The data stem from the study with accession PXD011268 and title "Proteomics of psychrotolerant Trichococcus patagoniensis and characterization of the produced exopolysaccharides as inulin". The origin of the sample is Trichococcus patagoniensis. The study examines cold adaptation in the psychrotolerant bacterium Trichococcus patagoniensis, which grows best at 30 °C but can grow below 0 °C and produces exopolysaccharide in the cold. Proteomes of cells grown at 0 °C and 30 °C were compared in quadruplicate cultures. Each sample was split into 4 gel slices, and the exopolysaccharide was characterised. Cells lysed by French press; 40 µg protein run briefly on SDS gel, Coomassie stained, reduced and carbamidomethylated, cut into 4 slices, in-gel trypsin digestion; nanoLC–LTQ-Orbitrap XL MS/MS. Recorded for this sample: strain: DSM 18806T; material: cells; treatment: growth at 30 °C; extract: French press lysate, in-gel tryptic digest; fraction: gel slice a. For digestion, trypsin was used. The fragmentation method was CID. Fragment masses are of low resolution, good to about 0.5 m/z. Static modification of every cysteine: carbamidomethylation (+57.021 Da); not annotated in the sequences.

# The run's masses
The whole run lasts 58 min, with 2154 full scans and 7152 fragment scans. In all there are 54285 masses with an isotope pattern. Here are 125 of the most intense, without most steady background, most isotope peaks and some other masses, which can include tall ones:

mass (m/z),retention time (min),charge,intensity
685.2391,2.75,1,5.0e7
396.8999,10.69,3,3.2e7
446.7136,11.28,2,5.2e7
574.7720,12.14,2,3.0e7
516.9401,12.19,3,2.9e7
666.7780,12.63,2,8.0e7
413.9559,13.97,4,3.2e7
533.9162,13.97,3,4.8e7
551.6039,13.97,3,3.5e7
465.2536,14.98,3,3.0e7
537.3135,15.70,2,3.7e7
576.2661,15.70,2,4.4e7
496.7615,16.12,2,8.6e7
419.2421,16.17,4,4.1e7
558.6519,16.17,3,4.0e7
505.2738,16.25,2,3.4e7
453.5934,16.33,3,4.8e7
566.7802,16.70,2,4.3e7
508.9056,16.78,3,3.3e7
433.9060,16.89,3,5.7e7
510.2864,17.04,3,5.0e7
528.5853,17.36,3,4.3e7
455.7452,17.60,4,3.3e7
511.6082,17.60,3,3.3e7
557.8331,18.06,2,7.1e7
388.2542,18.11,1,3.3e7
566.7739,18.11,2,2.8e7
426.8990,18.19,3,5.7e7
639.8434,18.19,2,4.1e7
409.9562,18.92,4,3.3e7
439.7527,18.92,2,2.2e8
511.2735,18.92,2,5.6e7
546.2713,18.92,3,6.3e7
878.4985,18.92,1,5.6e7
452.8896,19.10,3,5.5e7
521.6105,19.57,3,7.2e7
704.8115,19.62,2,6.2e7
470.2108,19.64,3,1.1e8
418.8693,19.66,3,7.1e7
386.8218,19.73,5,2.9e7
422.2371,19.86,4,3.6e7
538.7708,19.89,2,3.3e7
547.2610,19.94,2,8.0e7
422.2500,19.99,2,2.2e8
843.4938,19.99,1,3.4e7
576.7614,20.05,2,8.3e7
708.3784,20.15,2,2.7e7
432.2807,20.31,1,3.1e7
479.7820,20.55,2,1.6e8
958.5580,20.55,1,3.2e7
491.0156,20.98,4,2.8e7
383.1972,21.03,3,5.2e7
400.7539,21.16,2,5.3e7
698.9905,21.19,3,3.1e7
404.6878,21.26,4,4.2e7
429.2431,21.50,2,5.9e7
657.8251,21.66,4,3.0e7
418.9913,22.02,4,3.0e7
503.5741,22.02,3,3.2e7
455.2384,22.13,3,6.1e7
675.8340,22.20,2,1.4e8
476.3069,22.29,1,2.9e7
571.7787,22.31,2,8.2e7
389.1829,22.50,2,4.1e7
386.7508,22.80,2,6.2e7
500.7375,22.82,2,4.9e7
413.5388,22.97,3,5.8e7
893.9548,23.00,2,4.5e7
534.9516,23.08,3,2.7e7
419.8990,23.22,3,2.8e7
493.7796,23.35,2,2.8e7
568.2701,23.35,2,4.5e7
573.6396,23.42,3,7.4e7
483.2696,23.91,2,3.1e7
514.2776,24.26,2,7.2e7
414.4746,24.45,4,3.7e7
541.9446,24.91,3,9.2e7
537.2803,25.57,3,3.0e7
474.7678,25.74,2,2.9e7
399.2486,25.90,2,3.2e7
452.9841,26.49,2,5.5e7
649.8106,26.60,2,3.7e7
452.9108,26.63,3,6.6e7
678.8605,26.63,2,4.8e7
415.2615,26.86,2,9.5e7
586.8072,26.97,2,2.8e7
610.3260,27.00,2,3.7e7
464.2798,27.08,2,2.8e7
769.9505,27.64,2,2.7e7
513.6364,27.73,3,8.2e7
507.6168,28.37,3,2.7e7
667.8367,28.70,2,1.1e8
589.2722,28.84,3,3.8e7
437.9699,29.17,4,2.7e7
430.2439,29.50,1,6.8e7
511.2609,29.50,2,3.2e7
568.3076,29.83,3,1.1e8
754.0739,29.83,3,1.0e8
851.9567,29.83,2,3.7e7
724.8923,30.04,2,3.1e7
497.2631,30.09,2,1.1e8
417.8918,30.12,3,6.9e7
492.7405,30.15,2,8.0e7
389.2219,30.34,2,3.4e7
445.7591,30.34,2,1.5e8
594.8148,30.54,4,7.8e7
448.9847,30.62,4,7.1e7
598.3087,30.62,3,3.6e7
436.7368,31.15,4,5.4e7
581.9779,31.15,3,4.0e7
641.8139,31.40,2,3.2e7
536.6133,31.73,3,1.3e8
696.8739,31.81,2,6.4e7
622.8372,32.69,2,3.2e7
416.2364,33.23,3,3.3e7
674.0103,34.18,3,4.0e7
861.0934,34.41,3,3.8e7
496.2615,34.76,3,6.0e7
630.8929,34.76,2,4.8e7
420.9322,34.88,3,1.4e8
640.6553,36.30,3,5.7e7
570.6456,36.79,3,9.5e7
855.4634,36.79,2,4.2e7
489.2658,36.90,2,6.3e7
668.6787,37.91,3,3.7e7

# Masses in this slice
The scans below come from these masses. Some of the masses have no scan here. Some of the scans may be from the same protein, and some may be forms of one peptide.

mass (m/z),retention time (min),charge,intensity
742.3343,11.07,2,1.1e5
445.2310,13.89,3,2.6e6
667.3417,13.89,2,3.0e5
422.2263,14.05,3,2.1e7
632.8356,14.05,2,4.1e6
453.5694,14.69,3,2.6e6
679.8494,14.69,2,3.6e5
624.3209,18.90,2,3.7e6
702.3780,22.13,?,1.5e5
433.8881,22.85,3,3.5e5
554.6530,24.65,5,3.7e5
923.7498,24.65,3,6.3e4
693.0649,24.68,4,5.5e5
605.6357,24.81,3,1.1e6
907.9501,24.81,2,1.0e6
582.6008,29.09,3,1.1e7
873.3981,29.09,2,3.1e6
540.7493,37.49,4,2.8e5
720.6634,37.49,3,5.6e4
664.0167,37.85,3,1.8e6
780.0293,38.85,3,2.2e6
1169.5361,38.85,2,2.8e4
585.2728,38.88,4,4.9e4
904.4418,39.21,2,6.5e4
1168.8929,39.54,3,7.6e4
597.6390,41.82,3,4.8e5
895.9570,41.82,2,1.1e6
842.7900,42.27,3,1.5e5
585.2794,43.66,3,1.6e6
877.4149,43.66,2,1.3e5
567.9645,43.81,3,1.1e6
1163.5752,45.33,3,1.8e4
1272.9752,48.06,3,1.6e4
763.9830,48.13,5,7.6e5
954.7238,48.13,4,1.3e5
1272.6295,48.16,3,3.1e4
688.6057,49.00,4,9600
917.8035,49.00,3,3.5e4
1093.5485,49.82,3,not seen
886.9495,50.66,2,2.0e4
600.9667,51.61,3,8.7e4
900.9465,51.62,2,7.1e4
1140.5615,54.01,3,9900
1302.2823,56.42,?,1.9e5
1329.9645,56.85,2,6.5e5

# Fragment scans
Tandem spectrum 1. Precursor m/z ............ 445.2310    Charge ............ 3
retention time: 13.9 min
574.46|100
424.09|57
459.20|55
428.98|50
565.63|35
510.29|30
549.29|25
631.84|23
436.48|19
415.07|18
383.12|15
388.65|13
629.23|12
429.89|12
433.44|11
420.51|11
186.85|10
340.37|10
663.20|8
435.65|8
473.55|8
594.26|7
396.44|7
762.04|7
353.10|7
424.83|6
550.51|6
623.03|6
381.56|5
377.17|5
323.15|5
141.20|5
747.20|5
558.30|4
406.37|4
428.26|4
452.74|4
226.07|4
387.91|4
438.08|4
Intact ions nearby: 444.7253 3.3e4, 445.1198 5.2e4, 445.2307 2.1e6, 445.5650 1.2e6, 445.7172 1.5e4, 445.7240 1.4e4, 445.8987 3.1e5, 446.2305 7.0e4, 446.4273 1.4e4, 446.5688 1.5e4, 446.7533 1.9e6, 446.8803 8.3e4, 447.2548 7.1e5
Assigned peaks: y4+ 459.20, y6+ +GI 629.23, y7++ +M[Oxidation] 388.65, y8++ +K 452.74, y9++ +D 510.29, y9+++ 340.37, y10++ +Q 574.46, y10+++ 383.12, y11++ +D 631.84, b2+ +AD 186.85, b6++ 353.10, b7+ +G 762.04, b7++ 381.56, b8++ +I 438.08, b9++ +A 473.55, b11++ +LQ 594.26, b8-H2O++ 428.98
Ranked matches:
  ADQDKM[Oxidation]GIALQK [0.99]
Source protein: Elongation factor G (fusA, A0A2T5IP98)

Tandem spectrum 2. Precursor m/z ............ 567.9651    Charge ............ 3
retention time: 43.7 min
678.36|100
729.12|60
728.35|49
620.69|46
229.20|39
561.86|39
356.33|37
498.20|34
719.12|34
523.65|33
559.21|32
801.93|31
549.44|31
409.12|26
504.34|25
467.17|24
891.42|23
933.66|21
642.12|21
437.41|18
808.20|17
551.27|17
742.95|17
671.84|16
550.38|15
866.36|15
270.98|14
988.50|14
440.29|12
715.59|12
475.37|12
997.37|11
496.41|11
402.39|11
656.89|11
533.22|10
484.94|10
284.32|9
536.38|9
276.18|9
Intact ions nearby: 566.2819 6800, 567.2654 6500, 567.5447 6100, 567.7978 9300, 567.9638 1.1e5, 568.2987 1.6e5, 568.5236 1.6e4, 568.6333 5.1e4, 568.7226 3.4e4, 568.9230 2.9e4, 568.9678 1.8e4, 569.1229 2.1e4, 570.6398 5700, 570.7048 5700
Assigned peaks: no assignments
Ranked matches: none found

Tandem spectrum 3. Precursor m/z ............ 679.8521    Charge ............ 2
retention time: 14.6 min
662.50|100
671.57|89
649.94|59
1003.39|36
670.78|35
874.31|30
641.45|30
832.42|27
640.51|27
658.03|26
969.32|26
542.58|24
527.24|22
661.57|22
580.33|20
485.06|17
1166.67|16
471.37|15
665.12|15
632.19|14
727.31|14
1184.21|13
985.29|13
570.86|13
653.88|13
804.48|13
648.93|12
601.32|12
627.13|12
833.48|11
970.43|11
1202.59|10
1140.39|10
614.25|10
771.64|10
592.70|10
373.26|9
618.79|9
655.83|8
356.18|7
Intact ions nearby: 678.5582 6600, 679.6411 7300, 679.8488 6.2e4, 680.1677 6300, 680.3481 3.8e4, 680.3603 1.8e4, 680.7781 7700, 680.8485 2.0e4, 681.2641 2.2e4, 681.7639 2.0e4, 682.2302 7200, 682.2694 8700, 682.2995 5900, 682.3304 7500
Assigned peaks: y4+ 527.24, y6+ +SL 727.31, y7+ +F 874.31, y8+ +E 1003.39, y9++ +R 580.33, b3+ +AQR 356.18, b4+ +E 485.06, b5+ +F 632.19, b7+ +SL 832.42, b8+ +H 969.32, b10++ +NT 592.70, y8-H2O+ 985.29, b5-H2O+ 614.25, precursor-H2O++ 670.78, precursor-NH3++ 671.57, b7+ M+1 833.48, b8+ M+1 970.43
Ranked matches:
  AQREFSLHNTR [0.99]
Source protein: Elongation factor G (fusA, A0A2T5IP98)

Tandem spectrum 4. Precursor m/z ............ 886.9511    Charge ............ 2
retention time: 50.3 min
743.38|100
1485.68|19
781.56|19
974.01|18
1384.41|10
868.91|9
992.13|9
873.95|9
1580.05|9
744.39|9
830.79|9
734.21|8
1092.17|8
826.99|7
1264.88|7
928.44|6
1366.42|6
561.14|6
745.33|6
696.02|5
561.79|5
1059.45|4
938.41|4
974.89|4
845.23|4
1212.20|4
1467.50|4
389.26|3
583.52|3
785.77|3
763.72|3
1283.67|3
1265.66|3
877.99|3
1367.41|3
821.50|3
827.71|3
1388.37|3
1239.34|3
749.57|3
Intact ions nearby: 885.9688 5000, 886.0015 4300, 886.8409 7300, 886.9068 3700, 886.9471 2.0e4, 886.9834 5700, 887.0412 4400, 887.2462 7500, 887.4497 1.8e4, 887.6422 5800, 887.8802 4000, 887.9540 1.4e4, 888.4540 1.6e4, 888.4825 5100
Assigned peaks: y3+ +TLR 389.26, y5+ +AT 561.14, y7+ +GY 781.56, y8+ +F 928.44, y9+ +M 1059.45, y13++ 743.38, b8+ 845.23, b9+ +F 992.13, b12+ +GYA 1283.67, b13+ +T 1384.41, y13-H2O++ 734.21, b13-H2O+ 1366.42, y13+ or b14+ 1485.68, precursor-H2O++ 877.99, b13-H2O+ M+1 1367.41
Ranked matches:
  SSIPLSEMFGYATTLR [0.99]
Source protein: Elongation factor G (fusA, A0A2T5IP98)

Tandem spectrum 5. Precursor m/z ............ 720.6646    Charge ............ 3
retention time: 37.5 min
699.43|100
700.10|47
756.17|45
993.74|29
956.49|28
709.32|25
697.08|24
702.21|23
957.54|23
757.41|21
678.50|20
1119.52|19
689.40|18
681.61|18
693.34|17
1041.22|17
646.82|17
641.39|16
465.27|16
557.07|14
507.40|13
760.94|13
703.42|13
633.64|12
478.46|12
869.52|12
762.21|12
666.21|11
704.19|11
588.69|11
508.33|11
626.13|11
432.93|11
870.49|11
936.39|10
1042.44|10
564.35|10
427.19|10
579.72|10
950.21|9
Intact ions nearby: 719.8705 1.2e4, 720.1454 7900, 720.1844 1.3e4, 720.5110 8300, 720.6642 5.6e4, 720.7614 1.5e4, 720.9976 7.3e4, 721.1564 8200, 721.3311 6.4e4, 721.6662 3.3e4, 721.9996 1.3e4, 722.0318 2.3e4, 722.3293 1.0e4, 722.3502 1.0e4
Assigned peaks: y3+ +HDR 427.19, y5+ +TL 641.39, y6+ +D 756.17, y7+ +L 869.52, y8+ +S 956.49, y9+ +Y 1119.52, b6+ 666.21, b16++ 936.39, b17++ +D 993.74
Ranked matches:
  M[Oxidation]DKM[Oxidation]GADFLYSLDTLHDR [0.99]
Source protein: Elongation factor G (fusA, A0A2T5IP98)

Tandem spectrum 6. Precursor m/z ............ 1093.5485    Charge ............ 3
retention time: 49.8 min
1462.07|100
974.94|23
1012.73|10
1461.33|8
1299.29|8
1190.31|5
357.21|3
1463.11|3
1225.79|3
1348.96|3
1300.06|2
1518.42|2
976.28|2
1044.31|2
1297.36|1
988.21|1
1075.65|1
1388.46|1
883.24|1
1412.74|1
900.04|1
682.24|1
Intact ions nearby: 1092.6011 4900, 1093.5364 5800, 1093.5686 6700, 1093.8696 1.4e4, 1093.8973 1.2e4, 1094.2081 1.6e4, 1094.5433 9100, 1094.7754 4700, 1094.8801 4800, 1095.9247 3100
Assigned peaks: y23++ 1190.31, y24++ +A 1225.79, y25++ +F 1299.29, y26++ +V 1348.96, y28++ +PE 1462.07, y28+++ 974.94, y29+++ +I 1012.73, b3+ +NEI 357.21, b6+ +PEV 682.24
Ranked matches:
  NEIPEVFAGDIAAAVGLKDTTTGDTLCDEKK [0.90]
Source protein: Elongation factor G (fusA, A0A2T5IP98)

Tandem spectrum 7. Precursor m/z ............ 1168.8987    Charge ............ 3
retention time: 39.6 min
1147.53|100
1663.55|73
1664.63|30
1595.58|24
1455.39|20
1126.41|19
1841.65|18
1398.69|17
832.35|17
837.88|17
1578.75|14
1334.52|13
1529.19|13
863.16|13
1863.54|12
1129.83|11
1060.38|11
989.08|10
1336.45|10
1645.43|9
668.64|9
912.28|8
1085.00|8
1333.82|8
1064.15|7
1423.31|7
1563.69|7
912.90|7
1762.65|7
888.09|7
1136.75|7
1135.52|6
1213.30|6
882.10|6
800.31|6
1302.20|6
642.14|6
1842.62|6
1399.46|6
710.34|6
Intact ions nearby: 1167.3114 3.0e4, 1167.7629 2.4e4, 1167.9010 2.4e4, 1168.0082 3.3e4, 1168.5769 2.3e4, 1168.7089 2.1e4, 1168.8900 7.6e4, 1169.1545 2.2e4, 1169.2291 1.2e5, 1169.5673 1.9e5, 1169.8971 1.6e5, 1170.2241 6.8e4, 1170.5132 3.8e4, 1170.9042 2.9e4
Assigned peaks: y6+ 642.14, y8+ +VM[Oxidation] 888.09, y10+ +GD 1060.38, y12+ +YL 1336.45, y12++ 668.64, y15+ +PDD 1663.55, y15++ 832.35, y16+ +V 1762.65, y16++ 882.10, y17+ +T 1863.54, y18++ +I 989.08, y24++ 1334.52, y25++ +E 1398.69, y26++ +L 1455.39, y29++ +PAI 1595.58, y29+++ 1064.15, y31+++ +AD 1126.41, b17+ 1841.65, b20++ +PDD 1085.00, b28++ 1529.19, b29++ +V 1578.75, y15-H2O+ 1645.43, b17-H2O++ 912.28, b16-H2O++ or b16-NH3++ 863.16, y21-H2O++ or y21-NH3++ 1129.83, y15+ M+1 1664.63, b17+ M+1 1842.62
Ranked matches:
  KADPAILEPMM[Dioxidation]AVEITVPDDYLGDVM[Oxidation]GHVSSR [0.20]
  KADPAILEPM[Dioxidation]MAVEITVPDDYLGDVM[Oxidation]GHVSSR [0.20]
  something else [0.60]
Too few site-determining ions to place the modification firmly.
Source protein: Elongation factor G (fusA, A0A2T5IP98), if the peptide is right

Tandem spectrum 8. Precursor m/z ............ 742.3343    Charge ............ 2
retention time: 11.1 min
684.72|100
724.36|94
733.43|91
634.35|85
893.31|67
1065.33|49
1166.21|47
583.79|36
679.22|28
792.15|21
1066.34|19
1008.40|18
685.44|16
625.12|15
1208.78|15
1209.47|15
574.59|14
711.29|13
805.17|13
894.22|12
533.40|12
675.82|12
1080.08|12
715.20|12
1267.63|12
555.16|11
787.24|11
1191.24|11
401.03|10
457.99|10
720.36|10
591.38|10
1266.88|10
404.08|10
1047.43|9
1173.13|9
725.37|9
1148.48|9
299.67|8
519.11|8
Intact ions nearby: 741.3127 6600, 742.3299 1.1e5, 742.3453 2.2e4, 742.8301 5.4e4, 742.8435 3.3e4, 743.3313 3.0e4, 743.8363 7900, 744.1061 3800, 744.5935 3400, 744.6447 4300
Assigned peaks: y3+ +EKK 404.08, y4+ +D 519.11, y5+ +C 679.22, y6+ +L 792.15, y7+ +T 893.31, y8+ +D 1008.40, y9+ +G 1065.33, y9++ 533.40, y10+ +T 1166.21, y10++ 583.79, y11+ +T 1267.63, y11++ 634.35, y12++ +T 684.72, b8+ 805.17, b10+ +CD 1080.08, b11+ +E 1209.47, y9-H2O+ 1047.43, y10-H2O+ 1148.48, b4-H2O+ 401.03, b5-H2O+ 457.99, b8-H2O+ 787.24, b11-H2O+ 1191.24, precursor-H2O++ 733.43, y7+ M+1 894.22, y9+ M+1 1066.34
Ranked matches:
  DTTTGDTLCDEKK [0.99]
Source protein: Elongation factor G (fusA, A0A2T5IP98)

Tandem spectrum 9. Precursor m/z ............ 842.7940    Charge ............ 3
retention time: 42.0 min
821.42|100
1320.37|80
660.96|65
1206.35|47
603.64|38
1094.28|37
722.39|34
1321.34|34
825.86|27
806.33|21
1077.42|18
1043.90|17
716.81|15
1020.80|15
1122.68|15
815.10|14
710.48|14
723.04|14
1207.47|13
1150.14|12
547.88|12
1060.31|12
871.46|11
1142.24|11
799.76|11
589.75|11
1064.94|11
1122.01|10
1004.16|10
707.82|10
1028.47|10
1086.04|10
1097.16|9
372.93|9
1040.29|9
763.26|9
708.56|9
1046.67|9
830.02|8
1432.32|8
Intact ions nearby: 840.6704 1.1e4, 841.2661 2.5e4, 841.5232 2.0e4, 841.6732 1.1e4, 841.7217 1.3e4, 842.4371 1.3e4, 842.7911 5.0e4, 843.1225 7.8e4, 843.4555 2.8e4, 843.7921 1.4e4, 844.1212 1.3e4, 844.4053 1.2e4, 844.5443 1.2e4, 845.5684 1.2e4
Assigned peaks: y3+ +EPK 372.93, y10+ 1094.28, y10++ 547.88, y12+ +PE 1320.37, y12++ 660.96, y19++ 1086.04, b10+ 1206.35, b10++ 603.64, b12+ +PE 1432.32, b12++ 716.81, b14++ +PV 815.10, b15++ +I 871.46, b20++ 1142.24, b12-H2O++ 707.82, b14-NH3++ or b14-H2O++ 806.33, b10+ M+1 1207.47, y12+ M+1 1321.34
Ranked matches:
  KQVILESM[Oxidation]NFPEPVIEVAIEPK [0.90]
Source protein: Elongation factor G (fusA, A0A2T5IP98)

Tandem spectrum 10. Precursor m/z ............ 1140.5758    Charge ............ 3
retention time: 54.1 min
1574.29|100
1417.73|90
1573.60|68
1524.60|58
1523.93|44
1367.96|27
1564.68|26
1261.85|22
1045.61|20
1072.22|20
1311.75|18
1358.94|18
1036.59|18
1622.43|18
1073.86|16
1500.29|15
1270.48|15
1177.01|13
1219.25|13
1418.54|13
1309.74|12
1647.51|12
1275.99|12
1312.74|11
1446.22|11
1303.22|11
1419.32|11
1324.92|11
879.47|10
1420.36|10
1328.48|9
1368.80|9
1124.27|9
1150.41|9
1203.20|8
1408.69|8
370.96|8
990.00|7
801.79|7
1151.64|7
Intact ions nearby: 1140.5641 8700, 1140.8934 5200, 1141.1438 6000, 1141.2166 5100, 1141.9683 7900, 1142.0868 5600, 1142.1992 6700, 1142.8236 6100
Assigned peaks: y3+ +VPR 370.96, y13+ 1328.48, b15++ 879.47, b19++ 1045.61, b22++ +AFE 1219.25, b23++ +N 1275.99, b25++ +AI 1367.96, b26++ +V 1417.73, b29++ +GGV 1524.60, b30++ +V 1573.60, b31++ +P 1622.43, b11-H2O+ 1270.48, b19-H2O++ 1036.59, b26-H2O++ 1408.69, b30-H2O++ 1564.68, b24++ or y13-NH3+ 1311.75, b27++ or y27++ 1446.22
Ranked matches:
  GQFGHVWVEFTPNEEGAGFAFENAIVGGVVPR selected as M+2 [0.90]
Source protein: Elongation factor G (fusA, A0A2T5IP98)

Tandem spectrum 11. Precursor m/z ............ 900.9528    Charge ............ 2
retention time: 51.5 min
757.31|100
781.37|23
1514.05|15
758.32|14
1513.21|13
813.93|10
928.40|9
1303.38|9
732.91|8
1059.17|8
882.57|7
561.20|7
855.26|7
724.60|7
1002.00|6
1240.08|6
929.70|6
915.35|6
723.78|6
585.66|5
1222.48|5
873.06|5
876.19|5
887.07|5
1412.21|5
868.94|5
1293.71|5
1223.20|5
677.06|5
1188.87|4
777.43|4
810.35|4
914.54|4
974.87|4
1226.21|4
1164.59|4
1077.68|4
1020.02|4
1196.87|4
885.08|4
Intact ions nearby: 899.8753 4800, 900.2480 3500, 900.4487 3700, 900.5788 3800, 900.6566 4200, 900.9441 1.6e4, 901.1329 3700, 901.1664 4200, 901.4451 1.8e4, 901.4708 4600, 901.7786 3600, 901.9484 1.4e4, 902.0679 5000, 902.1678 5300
Against scan 4, this peptide measures about 28.00 Da heavier. Shared peaks include that scan's y5+, y7+ and y8+. Shifted by that mass, divided by the ion's charge: that scan's b8+ to 873.06, y13++ to 757.31.
Assigned peaks: y5+ 561.20, y7+ +GY 781.37, y8+ +F 928.40, y11+ +S[Formyl]EM 1303.38, y13++ +PL 757.31, y14++ +I 813.93, b8+ 873.06, b8-H2O+ 855.26, b11-H2O+ 1222.48
Ranked matches:
  SSIPLS[Formyl]EMFGYATTLR [0.90]
Source protein: Elongation factor G (fusA, A0A2T5IP98)

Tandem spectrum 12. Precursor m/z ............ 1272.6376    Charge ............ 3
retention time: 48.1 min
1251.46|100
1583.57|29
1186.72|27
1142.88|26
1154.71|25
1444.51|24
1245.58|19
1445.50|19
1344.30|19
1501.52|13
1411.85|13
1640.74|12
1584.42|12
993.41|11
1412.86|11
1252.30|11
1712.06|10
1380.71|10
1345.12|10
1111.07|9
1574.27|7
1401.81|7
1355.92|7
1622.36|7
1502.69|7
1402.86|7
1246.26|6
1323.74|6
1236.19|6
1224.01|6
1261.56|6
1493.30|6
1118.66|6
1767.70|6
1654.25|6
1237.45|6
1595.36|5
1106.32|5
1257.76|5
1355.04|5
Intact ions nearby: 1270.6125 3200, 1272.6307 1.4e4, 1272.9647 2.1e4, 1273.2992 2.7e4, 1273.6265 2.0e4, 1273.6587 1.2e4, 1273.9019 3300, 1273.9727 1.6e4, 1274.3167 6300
Assigned peaks: y9+ 993.41, y20++ 1111.07, y22++ +HD 1237.45, y24++ +TL 1344.30, y25++ +D 1401.81, y28++ +YSL 1583.57, y30+++ +FL 1142.88, b21++ 1186.72, b24++ +PIQ 1355.92, y28-H2O++ 1574.27
Ranked matches:
  M[Oxidation]GADFLYSLDTLHDRLNANAHPIQLPIGSEDTFK [0.90]
Source protein: Elongation factor G (fusA, A0A2T5IP98)

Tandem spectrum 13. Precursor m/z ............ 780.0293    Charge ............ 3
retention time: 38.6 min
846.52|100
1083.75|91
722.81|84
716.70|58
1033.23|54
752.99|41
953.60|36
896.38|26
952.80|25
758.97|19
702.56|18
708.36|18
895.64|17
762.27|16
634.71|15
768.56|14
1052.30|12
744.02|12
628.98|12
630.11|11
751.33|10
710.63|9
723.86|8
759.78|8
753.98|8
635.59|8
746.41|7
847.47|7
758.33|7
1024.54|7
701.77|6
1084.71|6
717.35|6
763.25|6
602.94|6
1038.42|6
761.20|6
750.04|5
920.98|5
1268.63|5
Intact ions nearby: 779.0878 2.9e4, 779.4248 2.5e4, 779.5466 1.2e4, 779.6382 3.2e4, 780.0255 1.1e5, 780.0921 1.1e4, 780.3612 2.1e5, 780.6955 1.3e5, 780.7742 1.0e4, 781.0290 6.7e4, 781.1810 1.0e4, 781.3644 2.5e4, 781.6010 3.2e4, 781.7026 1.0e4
Assigned peaks: y7+ 751.33, y9+ +LC 1024.54, y11+ +PM[Oxidation] 1268.63, y11++ 634.71, y12++ +F 708.36, y14++ +EF 846.52, y15++ +V 896.38, y16++ +N 952.80, y17++ +C 1033.23, y18++ +T 1083.75, y18+++ 722.81, y19+++ +A 746.41, b7-H2O+ 758.33, b9-H2O+ 1052.30
Ranked matches:
  TATCNVEFFPM[Oxidation]LCGSAFKNK [0.90]
Source protein: Elongation factor G (fusA, A0A2T5IP98)

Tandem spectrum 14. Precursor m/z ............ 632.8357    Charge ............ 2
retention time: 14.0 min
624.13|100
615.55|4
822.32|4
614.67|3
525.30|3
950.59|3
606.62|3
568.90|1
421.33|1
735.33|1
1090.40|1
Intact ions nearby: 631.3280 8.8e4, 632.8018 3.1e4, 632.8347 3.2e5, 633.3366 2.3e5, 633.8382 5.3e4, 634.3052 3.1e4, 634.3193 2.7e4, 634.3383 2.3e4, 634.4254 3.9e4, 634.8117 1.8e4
Assigned peaks: y3+ +FVR 421.33, y5+ +GK 606.62, y7+ +SE 822.32, y8+ +Q 950.59, y9++ +V 525.30, b10+ 1090.40, precursor-H2O++ 624.13
Ranked matches:
  QSVQSEGKFVR [0.99]
Source protein: Elongation factor G (fusA, A0A2T5IP98)

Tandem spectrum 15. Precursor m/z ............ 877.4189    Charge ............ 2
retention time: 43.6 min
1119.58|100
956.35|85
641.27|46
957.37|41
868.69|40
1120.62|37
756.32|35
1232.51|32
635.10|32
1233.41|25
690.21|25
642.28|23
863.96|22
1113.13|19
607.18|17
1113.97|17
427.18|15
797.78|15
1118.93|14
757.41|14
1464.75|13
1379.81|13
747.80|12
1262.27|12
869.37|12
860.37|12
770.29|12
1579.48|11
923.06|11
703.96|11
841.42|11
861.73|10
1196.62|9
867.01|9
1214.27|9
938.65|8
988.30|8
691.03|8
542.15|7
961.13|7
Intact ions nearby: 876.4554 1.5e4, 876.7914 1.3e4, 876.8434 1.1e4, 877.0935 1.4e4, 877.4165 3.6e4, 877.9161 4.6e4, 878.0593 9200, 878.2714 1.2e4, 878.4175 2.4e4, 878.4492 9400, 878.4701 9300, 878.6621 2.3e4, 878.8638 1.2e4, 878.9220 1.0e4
Compared with scan 5, the neutral mass is about 406.15 Da lighter. Recurring here: scan 5's y3+, y5+, y6+, y7+, y8+ and y9+.
Assigned peaks: y3+ +HDR 427.18, y5+ +TL 641.27, y6+ +D 756.32, y7+ +L 869.37, y8+ +S 956.35, y9+ +Y 1119.58, y10+ +L 1232.51, y11+ +F 1379.81, y11++ 690.21, y12++ +D 747.80, b6+ 635.10, b11+ 1214.27, b13+ +LH 1464.75, b14+ +D 1579.48, b11-H2O+ 1196.62, a6+ 607.18, a7+ 770.29, precursor-H2O++ 868.69, y5+ M+1 642.28, y6+ M+1 757.41, y8+ M+1 957.37, y9+ M+1 1120.62, y10+ M+1 1233.41
Ranked matches:
  MGADFLYSLDTLHDR [0.99]
Source protein: Elongation factor G (fusA, A0A2T5IP98)

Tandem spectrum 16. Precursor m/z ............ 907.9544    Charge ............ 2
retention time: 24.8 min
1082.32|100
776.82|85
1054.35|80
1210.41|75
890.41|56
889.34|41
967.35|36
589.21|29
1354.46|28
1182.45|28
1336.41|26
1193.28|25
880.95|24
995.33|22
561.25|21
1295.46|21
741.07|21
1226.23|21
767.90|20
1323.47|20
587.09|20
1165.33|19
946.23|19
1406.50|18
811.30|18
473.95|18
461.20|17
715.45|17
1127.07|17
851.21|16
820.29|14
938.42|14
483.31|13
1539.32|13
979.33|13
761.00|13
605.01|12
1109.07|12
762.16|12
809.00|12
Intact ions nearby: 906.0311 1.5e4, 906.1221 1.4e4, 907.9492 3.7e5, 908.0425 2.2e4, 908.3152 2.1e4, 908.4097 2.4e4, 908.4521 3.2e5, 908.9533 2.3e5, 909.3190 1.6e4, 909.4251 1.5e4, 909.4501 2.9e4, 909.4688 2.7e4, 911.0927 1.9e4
Assigned peaks: y4+ 461.20, y5+ +Q 589.21, y7+ +YV 851.21, y8+ +S 938.42, y9+ +G 995.33, y10+ +S 1082.32, y11+ +Q 1210.41, y12+ +L 1323.47, y15++ +AGT 776.82, b8+ 820.29, b13+ 1354.46, y11-NH3+ 1193.28, y13-H2O+ 1406.50, y15-H2O++ 767.90, b6-H2O+ 587.09, b10-H2O+ 946.23, b13-H2O+ 1336.41
Ranked matches:
  VYAGTLQSGSYVQNAT[Formyl]K [0.85]
  something else [0.15]
Source protein: Elongation factor G (fusA, A0A2T5IP98)

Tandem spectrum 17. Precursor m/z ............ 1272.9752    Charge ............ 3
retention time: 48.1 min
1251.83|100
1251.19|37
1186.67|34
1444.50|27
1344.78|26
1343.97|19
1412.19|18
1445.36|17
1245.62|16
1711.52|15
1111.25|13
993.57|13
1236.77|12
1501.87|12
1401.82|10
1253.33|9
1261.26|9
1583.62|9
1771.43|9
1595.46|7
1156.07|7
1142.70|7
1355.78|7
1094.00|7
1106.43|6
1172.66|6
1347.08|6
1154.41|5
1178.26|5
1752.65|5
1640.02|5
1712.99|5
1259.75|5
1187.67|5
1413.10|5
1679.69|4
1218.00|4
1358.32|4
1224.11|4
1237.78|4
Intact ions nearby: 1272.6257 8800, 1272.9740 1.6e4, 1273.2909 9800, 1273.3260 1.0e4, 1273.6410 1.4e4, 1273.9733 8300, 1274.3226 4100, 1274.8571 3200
Assigned peaks: y9+ 993.57, y10+ +L 1106.43, y13+ +PIQ 1444.50, y22++ 1236.77, y24++ +TL 1343.97, y25++ +D 1401.82, y27++ +SL 1501.87, y28++ +Y 1583.62, y29++ +L 1640.02, y30+++ +F 1142.70, b14+ 1595.46, b21++ 1186.67, b24++ +PIQ 1355.78, b25++ +L 1412.19, b31++ 1711.52, y20++ or b10-H2O+ 1111.25, y13+ M+1 1445.36
Ranked matches:
  M[Oxidation]GADFLYSLDTLHDRLNANAHPIQLPIGSEDTFK selected as M+1 [0.90]
Source protein: Elongation factor G (fusA, A0A2T5IP98)

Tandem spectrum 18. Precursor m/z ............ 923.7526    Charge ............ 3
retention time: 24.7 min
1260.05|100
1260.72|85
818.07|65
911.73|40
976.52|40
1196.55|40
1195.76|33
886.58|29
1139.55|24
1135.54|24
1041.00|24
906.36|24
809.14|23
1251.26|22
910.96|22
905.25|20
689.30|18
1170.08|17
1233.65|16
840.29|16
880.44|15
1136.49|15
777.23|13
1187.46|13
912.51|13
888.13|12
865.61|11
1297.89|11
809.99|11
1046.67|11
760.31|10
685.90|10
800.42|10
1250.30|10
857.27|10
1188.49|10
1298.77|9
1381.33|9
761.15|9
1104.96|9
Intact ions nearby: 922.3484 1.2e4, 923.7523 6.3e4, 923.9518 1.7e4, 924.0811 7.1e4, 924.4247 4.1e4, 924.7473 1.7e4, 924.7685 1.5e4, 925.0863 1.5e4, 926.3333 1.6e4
Assigned peaks: y5+ 689.30, y8+ +WME 1135.54, y17++ 1046.67, y19++ +GE 1139.55, y20++ +I 1195.76, y21++ +K 1260.05, b12+ 1260.72, b15++ +QMD 818.07, b16++ +W 910.96, b17++ +M 976.52, b18++ +E 1041.00, b19++ +Q 1104.96, y6-H2O+ 800.42, b13-H2O++ 685.90, b15-H2O++ 809.14, b14++ or y19+++ 760.31, y8+ M+1 1136.49
Ranked matches:
  IHKIGETHEGASQMDWMEQEQER [0.99]
Source protein: Elongation factor G (fusA, A0A2T5IP98)

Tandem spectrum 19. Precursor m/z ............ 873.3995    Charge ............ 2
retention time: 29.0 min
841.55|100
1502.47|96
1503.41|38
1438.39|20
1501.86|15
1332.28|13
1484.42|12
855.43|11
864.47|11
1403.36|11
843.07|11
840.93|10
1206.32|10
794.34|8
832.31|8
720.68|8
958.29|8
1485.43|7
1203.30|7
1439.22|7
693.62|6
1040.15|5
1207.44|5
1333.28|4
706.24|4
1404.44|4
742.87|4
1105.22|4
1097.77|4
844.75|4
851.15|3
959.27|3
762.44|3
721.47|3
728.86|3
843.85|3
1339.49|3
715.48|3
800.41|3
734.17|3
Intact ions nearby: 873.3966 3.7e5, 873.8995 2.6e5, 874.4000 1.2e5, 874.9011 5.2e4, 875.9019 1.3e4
Assigned peaks: y6+ 706.24, y7+ +H 843.07, y8+ +D 958.29, y9+ +F 1105.22, y10+ +T 1206.32, y12++ +SM[Oxidation] 720.68, y13++ +F 794.34, y14++ +T 844.75, b9+ 1040.15, b10+ +Y 1203.30, b11+ +E 1332.28, b12+ +A 1403.36, b13+ +V 1502.47, b13-H2O+ 1484.42, precursor-H2O++ 864.47, y8+ M+1 959.27, y10+ M+1 1207.44, b11+ M+1 1333.28, b12+ M+1 1404.44, b13+ M+1 1503.41
Ranked matches:
  GTFSM[Oxidation]TFDHYEAVPK [0.99]
Source protein: Elongation factor G (fusA, A0A2T5IP98)

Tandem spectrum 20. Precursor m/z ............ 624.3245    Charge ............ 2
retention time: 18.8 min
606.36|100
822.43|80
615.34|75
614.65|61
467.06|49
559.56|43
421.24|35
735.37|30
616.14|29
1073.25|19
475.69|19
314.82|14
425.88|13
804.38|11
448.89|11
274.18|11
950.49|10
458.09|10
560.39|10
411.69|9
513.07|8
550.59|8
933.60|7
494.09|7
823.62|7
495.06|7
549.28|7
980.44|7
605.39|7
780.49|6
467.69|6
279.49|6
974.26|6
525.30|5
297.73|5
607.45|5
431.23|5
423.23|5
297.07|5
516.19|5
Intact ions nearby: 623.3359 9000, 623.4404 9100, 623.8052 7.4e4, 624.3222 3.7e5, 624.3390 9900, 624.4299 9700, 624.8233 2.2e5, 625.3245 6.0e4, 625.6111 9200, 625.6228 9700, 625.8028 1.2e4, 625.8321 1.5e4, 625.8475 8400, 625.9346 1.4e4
Compared with scan 14, the neutral mass is about 17.02 Da lighter. Recurring here: that scan's y3+, y5+, y7+, y8+ and y9++.
Assigned peaks: y2+ +VR 274.18, y3+ +F 421.24, y4+ +K 549.28, y5+ +G 606.36, y6+ +E 735.37, y7+ +S 822.43, y7++ 411.69, y8+ +Q 950.49, y8++ 475.69, y9++ +V 525.30, b5+ 513.07, y7-H2O+ 804.38, y8-NH3+ 933.60, precursor-H2O++ 615.34, y5+ M+1 607.45, y7+ M+1 823.62
Ranked matches:
  [Gln->pyro-Glu]-QSVQSEGKFVR [0.99]
Source protein: Elongation factor G (fusA, A0A2T5IP98)

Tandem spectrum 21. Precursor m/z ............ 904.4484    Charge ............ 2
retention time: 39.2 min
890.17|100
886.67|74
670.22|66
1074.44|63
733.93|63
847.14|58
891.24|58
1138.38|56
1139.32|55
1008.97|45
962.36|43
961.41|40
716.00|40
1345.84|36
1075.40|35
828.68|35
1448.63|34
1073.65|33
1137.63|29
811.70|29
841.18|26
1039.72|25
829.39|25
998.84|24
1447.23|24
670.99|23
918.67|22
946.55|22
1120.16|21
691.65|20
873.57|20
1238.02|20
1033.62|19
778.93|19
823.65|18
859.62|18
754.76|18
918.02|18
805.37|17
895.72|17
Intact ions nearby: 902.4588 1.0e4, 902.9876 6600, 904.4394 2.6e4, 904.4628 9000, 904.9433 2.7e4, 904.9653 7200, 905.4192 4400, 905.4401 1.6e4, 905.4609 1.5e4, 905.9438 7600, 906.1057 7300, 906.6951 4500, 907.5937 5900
Assigned peaks: y6+ 670.22, y8+ +GY 890.17, y9+ +A 961.41, y10+ +L 1074.44, y13+ +N[Deamidated]GV 1345.84, y15++ +M[Oxidation]E 811.70, b7+ 733.93, b8+ +L 847.14, b9+ +A 918.02, b11+ +GY 1138.38, b7-H2O+ 716.00, b11-H2O+ 1120.16, y8+ M+1 891.24, y10+ M+1 1075.40
Ranked matches:
  DAM[Oxidation]EN[Deamidated]GVLAGYPLVDVK [0.85]
  something else [0.15]
Source protein: Elongation factor G (fusA, A0A2T5IP98)

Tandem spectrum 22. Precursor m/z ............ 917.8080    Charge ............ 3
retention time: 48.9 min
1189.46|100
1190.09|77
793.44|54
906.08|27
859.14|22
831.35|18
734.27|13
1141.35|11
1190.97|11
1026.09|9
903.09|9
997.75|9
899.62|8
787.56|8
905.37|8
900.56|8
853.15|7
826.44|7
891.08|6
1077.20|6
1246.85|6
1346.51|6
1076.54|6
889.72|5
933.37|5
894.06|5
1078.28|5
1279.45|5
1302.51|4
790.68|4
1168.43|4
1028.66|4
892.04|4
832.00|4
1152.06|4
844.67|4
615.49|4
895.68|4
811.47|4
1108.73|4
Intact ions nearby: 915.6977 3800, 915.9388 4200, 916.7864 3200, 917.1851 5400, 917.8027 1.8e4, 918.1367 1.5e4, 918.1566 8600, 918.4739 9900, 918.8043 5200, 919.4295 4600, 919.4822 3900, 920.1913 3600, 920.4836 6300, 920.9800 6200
Assigned peaks: y5+ 615.49, y13++ 734.27, y18++ 997.75, y19++ +G 1026.09, y21++ +ET 1141.35, y22++ +P 1189.46, y22+++ 793.44, y23++ +N 1246.85, y22-H2O+++ 787.56
Ranked matches:
  ASTNPETGQTIIAGMGELHLDIIVDR [0.90]
Source protein: Elongation factor G (fusA, A0A2T5IP98)

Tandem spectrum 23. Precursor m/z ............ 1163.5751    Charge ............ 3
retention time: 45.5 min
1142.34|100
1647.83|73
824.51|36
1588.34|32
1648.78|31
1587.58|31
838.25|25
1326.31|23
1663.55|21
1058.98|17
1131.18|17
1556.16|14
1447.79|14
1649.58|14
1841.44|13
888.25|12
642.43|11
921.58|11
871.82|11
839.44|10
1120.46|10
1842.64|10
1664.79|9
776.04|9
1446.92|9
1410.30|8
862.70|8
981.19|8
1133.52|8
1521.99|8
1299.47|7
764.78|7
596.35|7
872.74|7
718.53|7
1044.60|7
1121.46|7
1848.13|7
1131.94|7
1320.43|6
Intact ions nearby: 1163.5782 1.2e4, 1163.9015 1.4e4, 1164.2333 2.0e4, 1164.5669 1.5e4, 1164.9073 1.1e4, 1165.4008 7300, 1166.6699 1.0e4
Assigned peaks: y6+ 642.43, y10+ 1044.60, y12+ +YL 1320.43, y13++ +D 718.53, y14++ +D 776.04, y15+ +P 1647.83, y15++ 824.51, y18++ +ITV 981.19, y24++ 1326.31, y26++ +LE 1446.92, y29++ +PAI 1587.58, y29+++ 1058.98, b6+ 596.35, b8+ +LE 838.25, b14++ 764.78, b16++ +IT 871.82, b17++ +V 921.58, b8+ M+1 839.44, y15+ M+1 1648.78
Ranked matches:
  KADPAILEPM[Oxidation]M[Oxidation]AVEITVPDDYLGDVMGHVSSR [0.90]
Source protein: Elongation factor G (fusA, A0A2T5IP98)

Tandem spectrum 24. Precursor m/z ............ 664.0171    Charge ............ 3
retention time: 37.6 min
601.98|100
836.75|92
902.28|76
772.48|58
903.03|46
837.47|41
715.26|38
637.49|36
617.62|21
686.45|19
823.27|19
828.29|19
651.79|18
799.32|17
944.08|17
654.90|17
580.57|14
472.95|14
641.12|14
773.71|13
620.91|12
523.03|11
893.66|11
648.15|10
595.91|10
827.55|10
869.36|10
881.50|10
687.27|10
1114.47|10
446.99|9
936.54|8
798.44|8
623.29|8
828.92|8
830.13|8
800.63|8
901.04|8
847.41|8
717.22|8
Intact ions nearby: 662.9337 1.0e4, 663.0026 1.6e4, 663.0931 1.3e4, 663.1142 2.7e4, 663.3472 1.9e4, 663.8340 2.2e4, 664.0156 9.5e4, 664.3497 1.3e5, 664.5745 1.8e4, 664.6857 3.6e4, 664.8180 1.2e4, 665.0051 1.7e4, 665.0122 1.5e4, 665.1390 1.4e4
Assigned peaks: y7+ 772.48, y8+ +P 869.36, y12++ 637.49, y14++ +GV 715.26, y16++ +EN 836.75, y17++ +M 902.28, y17+++ 601.98, b4+ 446.99, b7+ +NGV 717.22, b16++ 823.27, y17-H2O++ 893.66
Ranked matches:
  DAMENGVLAGYPLVDVKAK [0.99]
Source protein: Elongation factor G (fusA, A0A2T5IP98)

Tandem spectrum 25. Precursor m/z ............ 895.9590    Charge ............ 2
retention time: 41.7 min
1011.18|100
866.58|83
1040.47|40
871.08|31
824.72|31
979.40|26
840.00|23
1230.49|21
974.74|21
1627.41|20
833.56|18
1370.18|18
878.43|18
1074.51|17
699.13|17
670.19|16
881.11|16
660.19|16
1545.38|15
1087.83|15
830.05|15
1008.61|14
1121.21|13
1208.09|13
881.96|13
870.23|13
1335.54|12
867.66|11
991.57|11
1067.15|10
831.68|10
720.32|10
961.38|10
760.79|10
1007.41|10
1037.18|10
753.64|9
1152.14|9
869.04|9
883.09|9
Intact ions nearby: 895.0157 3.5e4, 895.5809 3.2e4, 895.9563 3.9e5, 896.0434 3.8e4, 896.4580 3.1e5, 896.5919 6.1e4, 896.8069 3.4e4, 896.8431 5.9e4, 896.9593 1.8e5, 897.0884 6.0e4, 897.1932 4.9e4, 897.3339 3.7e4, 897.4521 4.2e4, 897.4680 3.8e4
Against scan 21, the neutral mass is about 16.98 Da lighter. The peaks in common include scan 21's y6+, y9+ and y10+. Moved by the same mass: that scan's b8+ to 830.05, b11+ to 1121.21.
Assigned peaks: y6+ 670.19, y9+ +AGY 961.38, y10+ +L 1074.51, y12+ +GV 1230.49, b8+ 830.05, b11+ +AGY 1121.21, b15+ 1545.38, b7-H2O+ 699.13
Ranked matches:
  DAMENGVLAGYPLVDVK [0.90]
Source protein: Elongation factor G (fusA, A0A2T5IP98)

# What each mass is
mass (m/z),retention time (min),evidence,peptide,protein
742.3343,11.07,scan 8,DTTTGDTLCDEKK,fusA
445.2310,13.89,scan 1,ADQDKM[Oxidation]GIALQK,fusA
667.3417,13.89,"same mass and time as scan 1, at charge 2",ADQDKM[Oxidation]GIALQK,fusA
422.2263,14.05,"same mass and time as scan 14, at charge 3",QSVQSEGKFVR,fusA
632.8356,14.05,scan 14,QSVQSEGKFVR,fusA
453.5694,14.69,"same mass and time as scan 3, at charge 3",AQREFSLHNTR,fusA
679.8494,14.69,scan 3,AQREFSLHNTR,fusA
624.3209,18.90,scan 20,[Gln->pyro-Glu]-QSVQSEGKFVR,fusA
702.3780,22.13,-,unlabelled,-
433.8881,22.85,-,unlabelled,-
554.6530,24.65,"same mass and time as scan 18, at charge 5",IHKIGETHEGASQMDWMEQEQER,fusA
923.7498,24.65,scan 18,IHKIGETHEGASQMDWMEQEQER,fusA
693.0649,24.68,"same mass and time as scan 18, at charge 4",IHKIGETHEGASQMDWMEQEQER,fusA
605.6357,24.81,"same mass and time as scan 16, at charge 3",VYAGTLQSGSYVQNAT[Formyl]K,fusA
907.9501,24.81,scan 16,VYAGTLQSGSYVQNAT[Formyl]K,fusA
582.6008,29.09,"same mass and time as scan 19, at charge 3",GTFSM[Oxidation]TFDHYEAVPK,fusA
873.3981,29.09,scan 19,GTFSM[Oxidation]TFDHYEAVPK,fusA
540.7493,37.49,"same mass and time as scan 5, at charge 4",M[Oxidation]DKM[Oxidation]GADFLYSLDTLHDR,fusA
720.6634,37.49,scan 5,M[Oxidation]DKM[Oxidation]GADFLYSLDTLHDR,fusA
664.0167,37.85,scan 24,DAMENGVLAGYPLVDVKAK,fusA
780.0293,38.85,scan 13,TATCNVEFFPM[Oxidation]LCGSAFKNK,fusA
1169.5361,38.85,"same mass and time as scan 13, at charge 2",TATCNVEFFPM[Oxidation]LCGSAFKNK,fusA
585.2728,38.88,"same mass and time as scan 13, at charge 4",TATCNVEFFPM[Oxidation]LCGSAFKNK,fusA
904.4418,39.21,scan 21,DAM[Oxidation]EN[Deamidated]GVLAGYPLVDVK,fusA
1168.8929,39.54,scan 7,KADPAILEPMM[Dioxidation]AVEITVPDDYLGDVM[Oxidation]GHVSSR (only a guess),"fusA, if the peptide is right"
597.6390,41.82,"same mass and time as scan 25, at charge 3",DAMENGVLAGYPLVDVK,fusA
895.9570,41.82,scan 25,DAMENGVLAGYPLVDVK,fusA
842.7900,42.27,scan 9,KQVILESM[Oxidation]NFPEPVIEVAIEPK,fusA
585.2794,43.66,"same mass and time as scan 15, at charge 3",MGADFLYSLDTLHDR,fusA
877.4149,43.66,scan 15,MGADFLYSLDTLHDR,fusA
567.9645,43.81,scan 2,unlabelled,-
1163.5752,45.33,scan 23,KADPAILEPM[Oxidation]M[Oxidation]AVEITVPDDYLGDVMGHVSSR,fusA
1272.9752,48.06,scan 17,M[Oxidation]GADFLYSLDTLHDRLNANAHPIQLPIGSEDTFK selected as M+1,fusA
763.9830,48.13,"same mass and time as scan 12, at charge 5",M[Oxidation]GADFLYSLDTLHDRLNANAHPIQLPIGSEDTFK,fusA
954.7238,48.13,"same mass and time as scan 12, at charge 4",M[Oxidation]GADFLYSLDTLHDRLNANAHPIQLPIGSEDTFK,fusA
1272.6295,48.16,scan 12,M[Oxidation]GADFLYSLDTLHDRLNANAHPIQLPIGSEDTFK,fusA
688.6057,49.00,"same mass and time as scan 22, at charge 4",ASTNPETGQTIIAGMGELHLDIIVDR,fusA
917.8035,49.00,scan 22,ASTNPETGQTIIAGMGELHLDIIVDR,fusA
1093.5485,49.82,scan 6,NEIPEVFAGDIAAAVGLKDTTTGDTLCDEKK,fusA
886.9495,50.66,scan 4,SSIPLSEMFGYATTLR,fusA
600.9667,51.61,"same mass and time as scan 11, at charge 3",SSIPLS[Formyl]EMFGYATTLR,fusA
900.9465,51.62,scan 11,SSIPLS[Formyl]EMFGYATTLR,fusA
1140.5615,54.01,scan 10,GQFGHVWVEFTPNEEGAGFAFENAIVGGVVPR selected as M+2,fusA
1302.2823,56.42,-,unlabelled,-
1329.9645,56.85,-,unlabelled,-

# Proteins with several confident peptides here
- Scans 1, 3, 4, 5, 6, 8, 9, 10, 11, 12, 13, 14, 15, 16, 17, 18, 19, 20, 21, 22, 23, 24 and 25: 19 peptides of Elongation factor G (fusA, A0A2T5IP98). These scans cover residues 2-12, 38-60, 138-174, 247-266, 330-346, 364-415, 418-429, 439-464, 488-498, 504-535, 547-565, 595-626, 644-659 and 666-680 of its 696 residues. Scan 7 may belong here too.